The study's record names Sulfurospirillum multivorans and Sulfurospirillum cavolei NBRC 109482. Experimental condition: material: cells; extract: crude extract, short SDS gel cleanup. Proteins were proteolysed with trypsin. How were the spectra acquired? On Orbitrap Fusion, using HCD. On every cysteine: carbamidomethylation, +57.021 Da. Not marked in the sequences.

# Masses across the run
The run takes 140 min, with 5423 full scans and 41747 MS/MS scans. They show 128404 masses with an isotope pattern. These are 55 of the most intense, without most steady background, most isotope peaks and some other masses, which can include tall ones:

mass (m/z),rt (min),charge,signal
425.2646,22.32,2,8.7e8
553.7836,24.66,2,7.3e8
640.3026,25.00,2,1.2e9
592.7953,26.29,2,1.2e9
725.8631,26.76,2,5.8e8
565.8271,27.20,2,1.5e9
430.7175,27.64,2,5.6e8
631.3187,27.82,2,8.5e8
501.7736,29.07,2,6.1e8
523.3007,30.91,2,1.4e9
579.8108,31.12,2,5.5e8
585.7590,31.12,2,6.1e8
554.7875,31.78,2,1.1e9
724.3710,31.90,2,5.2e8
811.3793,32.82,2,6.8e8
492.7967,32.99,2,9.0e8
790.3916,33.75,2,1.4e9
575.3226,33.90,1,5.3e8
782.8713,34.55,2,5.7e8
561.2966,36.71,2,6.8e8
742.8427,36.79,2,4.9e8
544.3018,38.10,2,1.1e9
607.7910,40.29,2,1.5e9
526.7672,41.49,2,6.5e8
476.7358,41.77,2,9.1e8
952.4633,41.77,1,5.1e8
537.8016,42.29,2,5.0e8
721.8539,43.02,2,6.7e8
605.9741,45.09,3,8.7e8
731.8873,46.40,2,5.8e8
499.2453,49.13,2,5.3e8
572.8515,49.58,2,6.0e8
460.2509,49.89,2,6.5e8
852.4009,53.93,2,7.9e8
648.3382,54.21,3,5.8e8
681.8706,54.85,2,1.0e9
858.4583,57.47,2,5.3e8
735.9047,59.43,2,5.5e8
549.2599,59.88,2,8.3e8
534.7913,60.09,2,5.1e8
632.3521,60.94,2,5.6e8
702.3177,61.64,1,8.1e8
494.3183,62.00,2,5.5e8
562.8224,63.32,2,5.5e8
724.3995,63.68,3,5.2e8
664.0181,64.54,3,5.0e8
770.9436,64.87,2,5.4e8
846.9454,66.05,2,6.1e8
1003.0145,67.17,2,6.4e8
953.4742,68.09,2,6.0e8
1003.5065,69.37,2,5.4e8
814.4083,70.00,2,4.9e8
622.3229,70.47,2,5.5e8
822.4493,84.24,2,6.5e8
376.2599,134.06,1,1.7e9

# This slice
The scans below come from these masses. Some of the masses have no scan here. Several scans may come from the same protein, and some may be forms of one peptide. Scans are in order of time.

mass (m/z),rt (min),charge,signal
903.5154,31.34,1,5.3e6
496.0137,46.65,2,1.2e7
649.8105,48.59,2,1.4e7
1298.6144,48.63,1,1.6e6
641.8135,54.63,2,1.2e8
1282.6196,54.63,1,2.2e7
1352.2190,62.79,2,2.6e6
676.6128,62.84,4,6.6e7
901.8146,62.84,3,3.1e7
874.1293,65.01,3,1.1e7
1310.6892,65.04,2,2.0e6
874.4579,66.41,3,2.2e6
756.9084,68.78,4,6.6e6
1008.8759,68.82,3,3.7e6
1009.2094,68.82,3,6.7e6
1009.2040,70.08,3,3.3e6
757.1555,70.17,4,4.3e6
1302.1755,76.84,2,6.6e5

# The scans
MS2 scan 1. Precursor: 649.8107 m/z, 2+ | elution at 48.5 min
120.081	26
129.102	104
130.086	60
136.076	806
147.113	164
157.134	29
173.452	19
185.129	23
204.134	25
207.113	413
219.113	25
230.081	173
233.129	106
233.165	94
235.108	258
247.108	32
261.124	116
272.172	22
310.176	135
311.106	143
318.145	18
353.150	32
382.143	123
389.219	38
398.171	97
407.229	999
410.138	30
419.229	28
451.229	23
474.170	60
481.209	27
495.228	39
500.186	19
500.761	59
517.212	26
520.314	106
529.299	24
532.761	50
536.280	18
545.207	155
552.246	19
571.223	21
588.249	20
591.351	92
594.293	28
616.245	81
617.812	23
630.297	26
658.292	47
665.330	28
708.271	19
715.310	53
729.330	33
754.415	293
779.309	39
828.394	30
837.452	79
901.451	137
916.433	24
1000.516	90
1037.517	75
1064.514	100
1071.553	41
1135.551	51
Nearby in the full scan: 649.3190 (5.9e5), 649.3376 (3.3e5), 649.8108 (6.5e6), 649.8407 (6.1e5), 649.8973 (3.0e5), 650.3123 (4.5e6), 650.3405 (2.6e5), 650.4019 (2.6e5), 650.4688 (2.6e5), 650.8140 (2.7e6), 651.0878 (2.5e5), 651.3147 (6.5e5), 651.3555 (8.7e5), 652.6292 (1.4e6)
Ion assignments:
147.113 → y1 +K
310.176 → y2 +Y
407.229 → y3 +P
520.314 → y4 +I
591.351 → y5 +A
754.415 → y6 +Y
901.451 → y7 +M[+15.9949]
451.229 → y7++
1064.514 → y8 +Y
532.761 → y8++
1135.551 → y9 +A
235.108 → b2 +YA
398.171 → b3 +Y
545.207 → b4 +M[+15.9949]
708.271 → b5 +Y
779.309 → b6 +A
129.102 → y1-H2O
130.086 → y1-NH3
389.219 → y3-H2O
837.452 → y7-CH4SO
419.229 → y7-CH4SO++
1000.516 → y8-CH4SO
500.761 → y8-CH4SO++
1071.553 → y9-CH4SO
481.209 → b4-CH4SO
715.310 → b6-CH4SO
828.394 → b7-CH4SO
207.113 → a2
517.212 → a4
617.812 → p-CH4SO++
157.134 → int. AI-CO
185.129 → int. AI
233.129 → int. PY-CO
261.124 → int. PY
311.106 → int. YM[+15.9949]
382.143 → int. AYM[+15.9949]
474.170 → int. YM[+15.9949]Y
495.228 → int. M[+15.9949]YAI
136.076 → imm(Y)
Assignment: YAYM[+15.9949]YAIPYK
Match confidence: 0.99
Protein: Acetate kinase (ackA, A0AA86ALM5)

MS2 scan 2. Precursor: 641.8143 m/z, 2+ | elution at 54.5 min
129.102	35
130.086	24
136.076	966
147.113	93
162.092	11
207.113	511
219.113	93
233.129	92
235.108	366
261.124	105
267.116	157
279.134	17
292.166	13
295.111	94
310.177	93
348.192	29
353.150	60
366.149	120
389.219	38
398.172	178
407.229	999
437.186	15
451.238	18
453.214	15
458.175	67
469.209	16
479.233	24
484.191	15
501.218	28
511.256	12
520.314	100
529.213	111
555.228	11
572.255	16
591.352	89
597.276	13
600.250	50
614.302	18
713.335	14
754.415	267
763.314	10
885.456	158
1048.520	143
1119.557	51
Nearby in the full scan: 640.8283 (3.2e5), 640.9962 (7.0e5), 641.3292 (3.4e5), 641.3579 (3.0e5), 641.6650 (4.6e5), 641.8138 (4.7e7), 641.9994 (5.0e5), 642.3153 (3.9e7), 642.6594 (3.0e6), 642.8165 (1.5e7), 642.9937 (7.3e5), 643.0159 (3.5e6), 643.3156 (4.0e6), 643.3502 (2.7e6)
Relative to scan 1, the neutral mass is about 15.99 Da lighter. Shared peaks include scan 1's b2, b3, y1, y2, y3, y4, y5 and y6. Shifted by that mass: that scan's b4 to 529.213, b6 to 763.314, y7 to 885.456, y8 to 1048.520, y9 to 1119.557.
Ion assignments:
147.113 → y1 +K
310.177 → y2 +Y
407.229 → y3 +P
520.314 → y4 +I
591.352 → y5 +A
754.415 → y6 +Y
885.456 → y7 +M
1048.520 → y8 +Y
1119.557 → y9 +A
235.108 → b2 +YA
398.172 → b3 +Y
529.213 → b4 +M
763.314 → b6 +YA
129.102 → y1-H2O
130.086 → y1-NH3
292.166 → y2-H2O
389.219 → y3-H2O
207.113 → a2
501.218 → a4
233.129 → int. PY-CO
261.124 → int. PY
267.116 → int. YM-CO
295.111 → int. YM
348.192 → int. YAI
366.149 → int. AYM
458.175 → int. YMY
479.233 → int. MYAI
136.076 → imm(Y)
Assignment: YAYMYAIPYK
Match confidence: 0.99
Protein: Acetate kinase (ackA, A0AA86ALM5)

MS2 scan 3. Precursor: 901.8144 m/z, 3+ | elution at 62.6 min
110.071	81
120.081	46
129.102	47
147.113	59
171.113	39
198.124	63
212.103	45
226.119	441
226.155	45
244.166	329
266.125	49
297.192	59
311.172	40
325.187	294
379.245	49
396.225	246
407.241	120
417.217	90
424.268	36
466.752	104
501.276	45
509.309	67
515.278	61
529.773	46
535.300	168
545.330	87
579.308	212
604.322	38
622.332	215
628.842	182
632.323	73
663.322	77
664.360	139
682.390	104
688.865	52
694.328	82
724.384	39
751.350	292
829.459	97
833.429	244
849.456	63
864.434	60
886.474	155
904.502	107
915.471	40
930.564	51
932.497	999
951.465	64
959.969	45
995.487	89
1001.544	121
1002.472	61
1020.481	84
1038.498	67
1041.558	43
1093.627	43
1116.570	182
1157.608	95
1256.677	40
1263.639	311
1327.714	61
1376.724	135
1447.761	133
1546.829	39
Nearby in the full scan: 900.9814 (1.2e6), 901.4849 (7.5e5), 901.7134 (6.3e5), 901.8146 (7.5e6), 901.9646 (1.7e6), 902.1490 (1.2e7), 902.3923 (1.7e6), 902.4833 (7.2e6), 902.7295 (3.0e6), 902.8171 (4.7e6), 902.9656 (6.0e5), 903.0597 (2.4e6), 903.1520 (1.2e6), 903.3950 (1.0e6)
Ion assignments:
147.113 → y1 +K
244.166 → y2 +P
545.330 → y5 +STL
682.390 → y6 +H
829.459 → y7 +F
1001.544 → y9 +TA
501.276 → y9++
1116.570 → y10 +D
1263.639 → y11 +F
632.323 → y11++
1376.724 → y12 +I
688.865 → y12++
1447.761 → y13 +A
724.384 → y13++
1546.829 → y14 +V
886.474 → y16++ +PQ
1041.558 → y19++ +PNV
171.113 → b2 +VA
407.241 → b4 +VH
535.300 → b5 +Q
622.332 → b6 +S
833.429 → b8 +PN
417.217 → b8++
932.497 → b9 +V
466.752 → b9++
515.278 → b10++ +P
1157.608 → b11 +Q
579.308 → b11++
1256.677 → b12 +V
628.842 → b12++
1327.714 → b13 +A
664.360 → b13++
129.102 → y1-H2O
226.155 → y2-H2O
604.322 → b6-H2O
915.471 → b9-NH3
379.245 → a4
904.502 → a9
198.124 → int. PQ-CO
212.103 → int. PN
226.119 → int. PQ
266.125 → int. HQ
311.172 → int. PNV
325.187 → int. VPQ
396.225 → int. PQVA
509.309 → int. PQVAI
110.071 → imm(H)
120.081 → imm(F)
Assignment: VAVHQSPNVPQVAIFDTAFHSTLPK
Match confidence: 0.99
Protein: Acetate kinase (ackA, A0AA86ALM5)

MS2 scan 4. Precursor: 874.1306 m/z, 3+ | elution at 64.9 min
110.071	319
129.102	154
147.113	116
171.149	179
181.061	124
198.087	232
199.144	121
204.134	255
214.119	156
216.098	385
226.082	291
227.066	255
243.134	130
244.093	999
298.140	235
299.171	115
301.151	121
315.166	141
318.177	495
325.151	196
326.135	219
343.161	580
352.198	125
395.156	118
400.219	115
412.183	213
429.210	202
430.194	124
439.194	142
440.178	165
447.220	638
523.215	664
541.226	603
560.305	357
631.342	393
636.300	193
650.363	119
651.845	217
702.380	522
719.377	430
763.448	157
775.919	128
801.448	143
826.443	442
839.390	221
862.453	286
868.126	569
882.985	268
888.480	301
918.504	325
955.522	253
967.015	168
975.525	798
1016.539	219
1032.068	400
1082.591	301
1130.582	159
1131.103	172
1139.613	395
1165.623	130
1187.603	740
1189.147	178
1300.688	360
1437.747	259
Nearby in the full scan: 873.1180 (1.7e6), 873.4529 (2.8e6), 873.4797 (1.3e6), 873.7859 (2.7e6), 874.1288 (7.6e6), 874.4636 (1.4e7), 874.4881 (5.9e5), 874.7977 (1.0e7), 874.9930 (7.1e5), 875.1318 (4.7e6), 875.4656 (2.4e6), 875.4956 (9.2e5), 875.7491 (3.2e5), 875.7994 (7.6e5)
Ion assignments:
147.113 → y1 +K
204.134 → y2 +G
318.177 → y3 +N
447.220 → y4 +E
560.305 → y5 +I
631.342 → y6 +A
702.380 → y7 +A
801.448 → y8 +V
888.480 → y9 +S
1016.539 → y11 +GA
1130.582 → y12 +N
1187.603 → y13 +G
1300.688 → y14 +L
1437.747 → y15 +H
719.377 → y15++
775.919 → y16++ +L
826.443 → y17++ +T
882.985 → y18++ +I
918.504 → y19++ +A
975.525 → y20++ +N
1032.068 → y21++ +L
1082.591 → y22++ +T
1139.613 → y23++ +N
1189.147 → y24++ +V
244.093 → b2 +QD
343.161 → b3 +V
129.102 → y1-H2O
301.151 → y3-NH3
429.210 → y4-H2O
430.194 → y4-NH3
967.015 → y20-NH3++
1131.103 → y23-NH3++
226.082 → b2-H2O
227.066 → b2-NH3
325.151 → b3-H2O
326.135 → b3-NH3
439.194 → b4-H2O
440.178 → b4-NH3
541.226 → b5-NH3
839.390 → b8-NH3
1165.623 → b11-H2O
651.845 → b12-H2O++
216.098 → a2
315.166 → a3
868.126 → p-H2O+++
214.119 → int. VN
243.134 → int. IE
299.171 → int. LNA
352.198 → int. TLH
400.219 → int. TLNA
110.071 → imm(H)
Assignment: QDVNTLNAITLHLGNGASVAAIENGK
Match confidence: 0.99
Protein: Acetate kinase (ackA, A0AA86ALM5)

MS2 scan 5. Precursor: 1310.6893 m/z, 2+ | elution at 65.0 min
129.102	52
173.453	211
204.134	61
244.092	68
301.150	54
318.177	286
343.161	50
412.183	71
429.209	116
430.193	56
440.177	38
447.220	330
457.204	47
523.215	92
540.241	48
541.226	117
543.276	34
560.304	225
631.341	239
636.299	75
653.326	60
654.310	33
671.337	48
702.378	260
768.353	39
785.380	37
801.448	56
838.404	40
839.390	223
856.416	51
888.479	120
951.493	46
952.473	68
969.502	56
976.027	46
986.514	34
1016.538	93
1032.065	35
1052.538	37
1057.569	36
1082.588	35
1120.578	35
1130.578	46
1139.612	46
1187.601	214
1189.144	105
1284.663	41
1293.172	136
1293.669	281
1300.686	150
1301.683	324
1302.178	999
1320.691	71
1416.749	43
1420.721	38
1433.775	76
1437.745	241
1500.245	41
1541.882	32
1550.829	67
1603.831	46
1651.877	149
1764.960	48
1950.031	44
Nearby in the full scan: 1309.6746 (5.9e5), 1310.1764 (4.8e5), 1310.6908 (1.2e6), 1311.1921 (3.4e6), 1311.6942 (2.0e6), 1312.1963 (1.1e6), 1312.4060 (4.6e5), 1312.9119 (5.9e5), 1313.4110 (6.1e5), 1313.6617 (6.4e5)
Same neutral mass as scan 4, in a different charge state and at about the same time. Shared peaks include that scan's y12, y13, y14, y15, y21++, y22++, y23++ and y24++.
Ion assignments:
204.134 → y2 +GK
318.177 → y3 +N
447.220 → y4 +E
560.304 → y5 +I
631.341 → y6 +A
702.378 → y7 +A
801.448 → y8 +V
888.479 → y9 +S
1016.538 → y11 +GA
1130.578 → y12 +N
1187.601 → y13 +G
1300.686 → y14 +L
1437.745 → y15 +H
1550.829 → y16 +L
1651.877 → y17 +T
1764.960 → y18 +I
1950.031 → y20 +NA
1032.065 → y21++ +L
1082.588 → y22++ +T
1139.612 → y23++ +N
1189.144 → y24++ +V
244.092 → b2 +QD
343.161 → b3 +V
457.204 → b4 +N
671.337 → b6 +TL
785.380 → b7 +N
856.416 → b8 +A
969.502 → b9 +I
1320.691 → b12 +TLH
1433.775 → b13 +L
129.102 → y1-H2O
301.150 → y3-NH3
429.209 → y4-H2O
430.193 → y4-NH3
543.276 → y5-NH3
1420.721 → y15-NH3
440.177 → b4-NH3
540.241 → b5-H2O
541.226 → b5-NH3
653.326 → b6-H2O
654.310 → b6-NH3
768.353 → b7-NH3
838.404 → b8-H2O
839.390 → b8-NH3
951.493 → b9-H2O
952.473 → b9-NH3
1052.538 → b10-H2O
1416.749 → b13-NH3
986.514 → b20-H2O++
1301.683 → p-H2O++
1302.178 → p-NH3++
Assignment: QDVNTLNAITLHLGNGASVAAIENGK
Match confidence: 0.99
Protein: Acetate kinase (ackA, A0AA86ALM5)

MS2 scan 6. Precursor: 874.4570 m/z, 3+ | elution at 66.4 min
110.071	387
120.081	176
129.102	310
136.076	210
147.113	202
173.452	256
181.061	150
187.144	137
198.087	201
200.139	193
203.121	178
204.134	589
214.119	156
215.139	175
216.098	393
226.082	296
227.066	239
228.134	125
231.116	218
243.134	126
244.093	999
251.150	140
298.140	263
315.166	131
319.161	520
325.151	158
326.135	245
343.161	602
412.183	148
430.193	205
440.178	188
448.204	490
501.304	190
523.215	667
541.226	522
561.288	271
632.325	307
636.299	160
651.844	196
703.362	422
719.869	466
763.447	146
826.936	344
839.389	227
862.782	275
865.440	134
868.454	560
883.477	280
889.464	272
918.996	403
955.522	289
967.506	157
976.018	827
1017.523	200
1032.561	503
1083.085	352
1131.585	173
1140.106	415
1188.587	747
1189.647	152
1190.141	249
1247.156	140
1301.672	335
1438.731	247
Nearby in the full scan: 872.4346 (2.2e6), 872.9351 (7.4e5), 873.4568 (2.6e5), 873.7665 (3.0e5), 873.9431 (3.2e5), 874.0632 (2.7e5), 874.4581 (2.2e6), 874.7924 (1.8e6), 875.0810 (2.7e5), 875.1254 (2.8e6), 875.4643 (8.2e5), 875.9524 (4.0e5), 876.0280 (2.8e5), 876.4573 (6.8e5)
Relative to scan 4, this peptide measures about 0.98 Da heavier. Shared peaks include scan 4's b2, b3, y1 and y2. Shifted by that mass: that scan's y3 to 319.161, y4 to 448.204, y5 to 561.288, y6 to 632.325, y7 to 703.362.
Ion assignments:
147.113 → y1 +K
204.134 → y2 +G
319.161 → y3 +N[+0.9840]
448.204 → y4 +E
561.288 → y5 +I
632.325 → y6 +A
703.362 → y7 +A
889.464 → y9 +SV
1017.523 → y11 +GA
1188.587 → y13 +GN
1301.672 → y14 +L
1438.731 → y15 +H
719.869 → y15++
826.936 → y17++ +TL
883.477 → y18++ +I
918.996 → y19++ +A
976.018 → y20++ +N
1032.561 → y21++ +L
1083.085 → y22++ +T
1140.106 → y23++ +N
1189.647 → y24++ +V
1247.156 → y25++ +D
244.093 → b2 +QD
343.161 → b3 +V
129.102 → y1-H2O
430.193 → y4-H2O
967.506 → y20-NH3++
226.082 → b2-H2O
227.066 → b2-NH3
325.151 → b3-H2O
326.135 → b3-NH3
440.178 → b4-NH3
541.226 → b5-NH3
839.389 → b8-NH3
651.844 → b12-H2O++
216.098 → a2
315.166 → a3
868.454 → p-H2O+++
187.144 → int. TL-CO
200.139 → int. LN-CO
214.119 → int. VN
215.139 → int. TL
228.134 → int. LN
243.134 → int. IE
251.150 → int. LH
110.071 → imm(H)
1190.141 → y24++ 13C
Assignment: QDVNTLNAITLHLGNGASVAAIEN[+0.9840]GK
Match confidence: 0.99
Protein: Acetate kinase (ackA, A0AA86ALM5)

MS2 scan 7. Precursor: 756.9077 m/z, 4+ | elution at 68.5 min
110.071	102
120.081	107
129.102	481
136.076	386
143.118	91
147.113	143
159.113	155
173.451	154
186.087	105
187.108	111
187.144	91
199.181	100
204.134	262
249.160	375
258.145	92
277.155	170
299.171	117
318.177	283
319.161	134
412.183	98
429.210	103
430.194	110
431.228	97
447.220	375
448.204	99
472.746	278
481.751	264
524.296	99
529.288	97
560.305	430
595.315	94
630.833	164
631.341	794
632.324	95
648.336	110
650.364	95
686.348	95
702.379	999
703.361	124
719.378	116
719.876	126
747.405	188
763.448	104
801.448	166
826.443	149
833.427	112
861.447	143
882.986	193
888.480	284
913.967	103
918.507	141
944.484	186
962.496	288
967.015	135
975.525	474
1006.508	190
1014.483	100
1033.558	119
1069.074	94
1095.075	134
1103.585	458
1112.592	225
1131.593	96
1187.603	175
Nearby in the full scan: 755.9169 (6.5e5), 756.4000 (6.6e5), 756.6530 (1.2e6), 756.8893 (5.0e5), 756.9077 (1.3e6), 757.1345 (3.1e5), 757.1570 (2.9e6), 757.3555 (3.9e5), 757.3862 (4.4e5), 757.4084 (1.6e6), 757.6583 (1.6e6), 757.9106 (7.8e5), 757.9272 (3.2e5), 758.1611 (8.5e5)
Compared with scan 4, this peptide measures about 404.23 Da heavier. Recurring here: that scan's y8, y9, y13, y15++, y17++, y18++, y19++ and y20++. Moved by the same mass: scan 4's b2 to 648.336 (b5 here), b3 to 747.405 (b6 here).
Ion assignments:
147.113 → y1 +K
204.134 → y2 +G
318.177 → y3 +N
447.220 → y4 +E
560.305 → y5 +I
631.341 → y6 +A
702.379 → y7 +A
801.448 → y8 +V
888.480 → y9 +S
1187.603 → y13
719.378 → y15++ +HL
826.443 → y17++ +TL
882.986 → y18++ +I
918.507 → y19++ +A
975.525 → y20++ +N
277.155 → b2 +YL
648.336 → b5 +KQD
747.405 → b6 +V
861.447 → b7 +N
431.228 → b7++
962.496 → b8 +T
481.751 → b8++
595.315 → b10++ +LN
630.833 → b11++ +A
1033.558 → b19++
1069.074 → b20++ +A
1112.592 → b21++ +S
129.102 → y1-H2O
187.108 → y2-NH3
429.210 → y4-H2O
430.194 → y4-NH3
967.015 → y20-NH3++
944.484 → b8-H2O
472.746 → b8-H2O++
529.288 → b9-H2O++
1103.585 → b21-H2O++
249.160 → a2
186.087 → int. NA
258.145 → int. ASV
299.171 → int. LNA
110.071 → imm(H)
136.076 → imm(Y)
719.876 → y15++ 13C
Assignment: YLKQDVNTLNAITLHLGNGASVAAIENGK
Match confidence: 0.99
Protein: Acetate kinase (ackA, A0AA86ALM5)

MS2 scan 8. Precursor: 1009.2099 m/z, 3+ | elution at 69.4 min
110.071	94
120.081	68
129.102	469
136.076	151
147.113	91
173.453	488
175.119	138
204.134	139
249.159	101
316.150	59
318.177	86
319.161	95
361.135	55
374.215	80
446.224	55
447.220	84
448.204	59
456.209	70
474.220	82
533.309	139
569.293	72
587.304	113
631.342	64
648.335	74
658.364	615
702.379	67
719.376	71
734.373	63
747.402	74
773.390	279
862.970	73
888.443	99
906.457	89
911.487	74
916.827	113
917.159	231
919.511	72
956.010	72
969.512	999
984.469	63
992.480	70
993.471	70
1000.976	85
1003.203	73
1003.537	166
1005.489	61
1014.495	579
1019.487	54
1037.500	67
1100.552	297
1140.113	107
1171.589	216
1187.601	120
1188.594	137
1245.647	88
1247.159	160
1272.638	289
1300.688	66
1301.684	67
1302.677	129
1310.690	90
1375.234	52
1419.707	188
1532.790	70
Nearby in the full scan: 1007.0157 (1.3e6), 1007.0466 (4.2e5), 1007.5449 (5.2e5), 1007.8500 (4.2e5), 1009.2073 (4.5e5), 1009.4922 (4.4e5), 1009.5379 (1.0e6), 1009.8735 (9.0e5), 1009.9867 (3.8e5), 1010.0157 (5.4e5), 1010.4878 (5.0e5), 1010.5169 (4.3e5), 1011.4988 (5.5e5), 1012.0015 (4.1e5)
Ion assignments:
147.113 → y1 +K
204.134 → y2 +G
318.177 → y3 +N
447.220 → y4 +E
631.342 → y6 +AI
702.379 → y7 +A
1187.601 → y13
1300.688 → y14 +L
719.376 → y15++ +H
1310.690 → y26++
916.827 → y27+++ +K
533.309 → b4
648.335 → b5 +D
747.402 → b6 +V
862.970 → b15++
919.511 → b16++ +L
129.102 → y1-H2O
1301.684 → y26-H2O++
249.159 → a2
1003.203 → p-NH3+++
110.071 → imm(H)
136.076 → imm(Y)
917.159 → y27+++ 13C
1003.537 → p-NH3+++ 13C
1188.594 → y13 13C
Assignment: YLKQDVNTLNAITLHLGNGASVAAIENGK picked at isotope +1
Match confidence: 0.90
Protein: Acetate kinase (ackA, A0AA86ALM5)

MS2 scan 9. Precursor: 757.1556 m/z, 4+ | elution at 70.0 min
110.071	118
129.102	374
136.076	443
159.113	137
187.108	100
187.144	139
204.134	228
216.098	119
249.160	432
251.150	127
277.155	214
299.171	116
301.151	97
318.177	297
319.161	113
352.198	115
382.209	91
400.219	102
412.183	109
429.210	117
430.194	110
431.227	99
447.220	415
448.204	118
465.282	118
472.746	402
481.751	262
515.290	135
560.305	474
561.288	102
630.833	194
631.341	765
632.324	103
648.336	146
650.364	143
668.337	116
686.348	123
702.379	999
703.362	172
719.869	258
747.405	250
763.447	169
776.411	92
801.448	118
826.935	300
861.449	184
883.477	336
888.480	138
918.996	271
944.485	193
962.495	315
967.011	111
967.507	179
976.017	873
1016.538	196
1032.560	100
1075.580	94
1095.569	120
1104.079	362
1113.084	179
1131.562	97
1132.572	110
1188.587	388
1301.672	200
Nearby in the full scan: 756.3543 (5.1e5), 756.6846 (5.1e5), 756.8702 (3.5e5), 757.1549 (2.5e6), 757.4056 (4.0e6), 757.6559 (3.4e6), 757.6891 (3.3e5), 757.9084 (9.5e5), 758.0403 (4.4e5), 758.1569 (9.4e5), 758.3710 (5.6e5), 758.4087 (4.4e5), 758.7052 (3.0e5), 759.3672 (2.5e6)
Against scan 7, this peptide measures about 0.99 Da heavier. The peaks in common include scan 7's y2, y3, y4, y5, y6, y7, y8 and y9. Moved by the same mass, divided by the ion's charge: scan 7's b21++ to 1113.084, y13 to 1188.587, y15++ to 719.869, y17++ to 826.935, y18++ to 883.477.
Ion assignments:
204.134 → y2 +GK
318.177 → y3 +N
447.220 → y4 +E
560.305 → y5 +I
631.341 → y6 +A
702.379 → y7 +A
801.448 → y8 +V
888.480 → y9 +S
1016.538 → y11 +GA
1131.562 → y12 +N[+0.9840]
1188.587 → y13 +G
1301.672 → y14 +L
719.869 → y15++ +H
776.411 → y16++ +L
826.935 → y17++ +T
883.477 → y18++ +I
918.996 → y19++ +A
976.017 → y20++ +N
1032.560 → y21++ +L
277.155 → b2 +YL
648.336 → b5 +KQD
747.405 → b6 +V
861.449 → b7 +N
431.227 → b7++
962.495 → b8 +T
481.751 → b8++
1075.580 → b9 +L
630.833 → b11++ +NA
1113.084 → b21++
129.102 → y1-H2O
187.108 → y2-NH3
301.151 → y3-NH3
429.210 → y4-H2O
430.194 → y4-NH3
967.011 → y20-H2O++
967.507 → y20-NH3++
944.485 → b8-H2O
472.746 → b8-H2O++
1104.079 → b21-H2O++
249.160 → a2
216.098 → int. NT
251.150 → int. LH
299.171 → int. LNA
352.198 → int. TLH
400.219 → int. TLNA
465.282 → int. ITLH
110.071 → imm(H)
136.076 → imm(Y)
1132.572 → y12 13C
Assignment: YLKQDVNTLNAITLHLGN[+0.9840]GASVAAIENGK
Match confidence: 0.98
Protein: Acetate kinase (ackA, A0AA86ALM5)

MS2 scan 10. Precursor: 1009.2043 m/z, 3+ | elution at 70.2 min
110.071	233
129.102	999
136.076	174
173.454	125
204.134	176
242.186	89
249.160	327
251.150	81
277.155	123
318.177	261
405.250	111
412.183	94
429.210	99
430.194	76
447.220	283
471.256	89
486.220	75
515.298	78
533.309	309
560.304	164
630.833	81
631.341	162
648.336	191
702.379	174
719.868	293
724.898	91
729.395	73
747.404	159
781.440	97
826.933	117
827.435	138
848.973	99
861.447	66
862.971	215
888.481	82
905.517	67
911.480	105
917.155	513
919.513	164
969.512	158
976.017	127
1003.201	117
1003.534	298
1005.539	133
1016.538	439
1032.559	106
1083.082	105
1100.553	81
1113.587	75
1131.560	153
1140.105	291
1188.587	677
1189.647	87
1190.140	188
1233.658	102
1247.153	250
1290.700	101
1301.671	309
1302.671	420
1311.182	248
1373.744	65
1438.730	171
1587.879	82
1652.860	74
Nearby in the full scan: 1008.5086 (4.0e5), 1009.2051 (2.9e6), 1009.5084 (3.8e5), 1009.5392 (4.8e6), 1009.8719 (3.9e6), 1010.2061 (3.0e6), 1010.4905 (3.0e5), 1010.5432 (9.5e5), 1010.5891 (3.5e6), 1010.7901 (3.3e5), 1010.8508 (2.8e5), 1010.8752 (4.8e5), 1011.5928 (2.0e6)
The same neutral mass as scan 9, at another charge and at about the same time. Recurring here: that scan's y11, y12, y13, y14, y15++, y17++, y20++ and y21++.
Ion assignments:
204.134 → y2 +GK
318.177 → y3 +N
447.220 → y4 +E
560.304 → y5 +I
631.341 → y6 +A
702.379 → y7 +A
888.481 → y9 +SV
1016.538 → y11 +GA
1131.560 → y12 +N[+0.9840]
1188.587 → y13 +G
1301.671 → y14 +L
1438.730 → y15 +H
719.868 → y15++
1652.860 → y17 +TL
826.933 → y17++
976.017 → y20++ +NAI
1032.559 → y21++ +L
1083.082 → y22++ +T
1140.105 → y23++ +N
1189.647 → y24++ +V
1247.153 → y25++ +D
1311.182 → y26++ +Q
917.155 → y27+++ +K
277.155 → b2 +YL
405.250 → b3 +K
533.309 → b4 +Q
648.336 → b5 +D
747.404 → b6 +V
861.447 → b7 +N
630.833 → b11++
1373.744 → b12 +I
1587.879 → b14 +TL
862.971 → b15++ +H
919.513 → b16++ +L
1005.539 → b18++ +GN[+0.9840]
1233.658 → b24++
129.102 → y1-H2O
429.210 → y4-H2O
430.194 → y4-NH3
471.256 → y10-H2O++
1302.671 → y26-NH3++
515.298 → b4-H2O
729.395 → b6-H2O
249.160 → a2
1003.201 → p-H2O+++
1003.534 → p-NH3+++
242.186 → int. LK
251.150 → int. LH
110.071 → imm(H)
136.076 → imm(Y)
827.435 → y17++ 13C
1190.140 → y24++ 13C
Assignment: YLKQDVNTLNAITLHLGN[+0.9840]GASVAAIENGK
Match confidence: 0.99
Protein: Acetate kinase (ackA, A0AA86ALM5)

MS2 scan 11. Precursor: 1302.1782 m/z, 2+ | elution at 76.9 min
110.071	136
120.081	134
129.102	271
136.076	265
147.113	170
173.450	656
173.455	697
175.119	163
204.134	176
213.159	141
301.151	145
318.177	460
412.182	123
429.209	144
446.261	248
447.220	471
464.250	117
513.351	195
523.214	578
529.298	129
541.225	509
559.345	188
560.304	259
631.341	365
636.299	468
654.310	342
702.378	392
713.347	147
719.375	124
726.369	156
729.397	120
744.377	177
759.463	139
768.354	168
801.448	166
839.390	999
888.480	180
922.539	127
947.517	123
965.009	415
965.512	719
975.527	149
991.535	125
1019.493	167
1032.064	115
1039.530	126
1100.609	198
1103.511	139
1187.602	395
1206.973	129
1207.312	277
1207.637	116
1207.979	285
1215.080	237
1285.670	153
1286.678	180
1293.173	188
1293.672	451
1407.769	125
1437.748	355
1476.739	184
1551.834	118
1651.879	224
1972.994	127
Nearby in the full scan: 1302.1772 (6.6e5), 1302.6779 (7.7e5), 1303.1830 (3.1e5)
Against scan 5, the neutral mass is about 17.02 Da lighter. Shared peaks include scan 5's y6, y7, y8, y9, y13, y15, y17 and y21++. Shifted by that mass: that scan's b6 to 654.310, b7 to 768.354, b8 to 839.390.
Ion assignments:
147.113 → y1 +K
204.134 → y2 +G
318.177 → y3 +N
447.220 → y4 +E
560.304 → y5 +I
631.341 → y6 +A
702.378 → y7 +A
801.448 → y8 +V
888.480 → y9 +S
1187.602 → y13
1437.748 → y15 +HL
719.375 → y15++
1651.879 → y17 +TL
975.527 → y20++ +NAI
1032.064 → y21++ +L
541.225 → b5
654.310 → b6 +L
768.354 → b7 +N
839.390 → b8 +A
1972.994 → b20
129.102 → y1-H2O
301.151 → y3-NH3
429.209 → y4-H2O
523.214 → b5-H2O
636.299 → b6-H2O
1293.173 → p-H2O++
1293.672 → p-NH3++
110.071 → imm(H)
Assignment: [-17.0265]-QDVNTLNAITLHLGNGASVAAIENGK
Match confidence: 0.99
Protein: Acetate kinase (ackA, A0AA86ALM5)

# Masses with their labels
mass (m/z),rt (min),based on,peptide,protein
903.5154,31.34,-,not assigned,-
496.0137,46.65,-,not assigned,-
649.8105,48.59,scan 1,YAYM[+15.9949]YAIPYK,ackA
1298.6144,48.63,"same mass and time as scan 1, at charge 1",YAYM[+15.9949]YAIPYK,ackA
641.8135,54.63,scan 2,YAYMYAIPYK,ackA
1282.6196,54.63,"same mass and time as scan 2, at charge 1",YAYMYAIPYK,ackA
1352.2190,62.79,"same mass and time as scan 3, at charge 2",VAVHQSPNVPQVAIFDTAFHSTLPK,ackA
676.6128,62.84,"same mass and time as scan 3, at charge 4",VAVHQSPNVPQVAIFDTAFHSTLPK,ackA
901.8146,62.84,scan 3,VAVHQSPNVPQVAIFDTAFHSTLPK,ackA
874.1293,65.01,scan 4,QDVNTLNAITLHLGNGASVAAIENGK,ackA
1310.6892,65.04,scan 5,QDVNTLNAITLHLGNGASVAAIENGK,ackA
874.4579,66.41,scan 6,QDVNTLNAITLHLGNGASVAAIEN[+0.9840]GK,ackA
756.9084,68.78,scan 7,YLKQDVNTLNAITLHLGNGASVAAIENGK,ackA
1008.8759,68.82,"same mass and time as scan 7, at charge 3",YLKQDVNTLNAITLHLGNGASVAAIENGK,ackA
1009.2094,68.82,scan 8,YLKQDVNTLNAITLHLGNGASVAAIENGK picked at isotope +1,ackA
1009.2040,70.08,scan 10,YLKQDVNTLNAITLHLGN[+0.9840]GASVAAIENGK,ackA
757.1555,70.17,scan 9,YLKQDVNTLNAITLHLGN[+0.9840]GASVAAIENGK,ackA
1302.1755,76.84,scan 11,[-17.0265]-QDVNTLNAITLHLGNGASVAAIENGK,ackA

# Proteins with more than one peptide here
- Scans 1, 2, 3, 4, 5, 6, 7, 8, 9, 10 and 11: 4 peptides of Acetate kinase (ackA, A0AA86ALM5). These scans cover residues 135-169 and 196-224 of its 402 residues.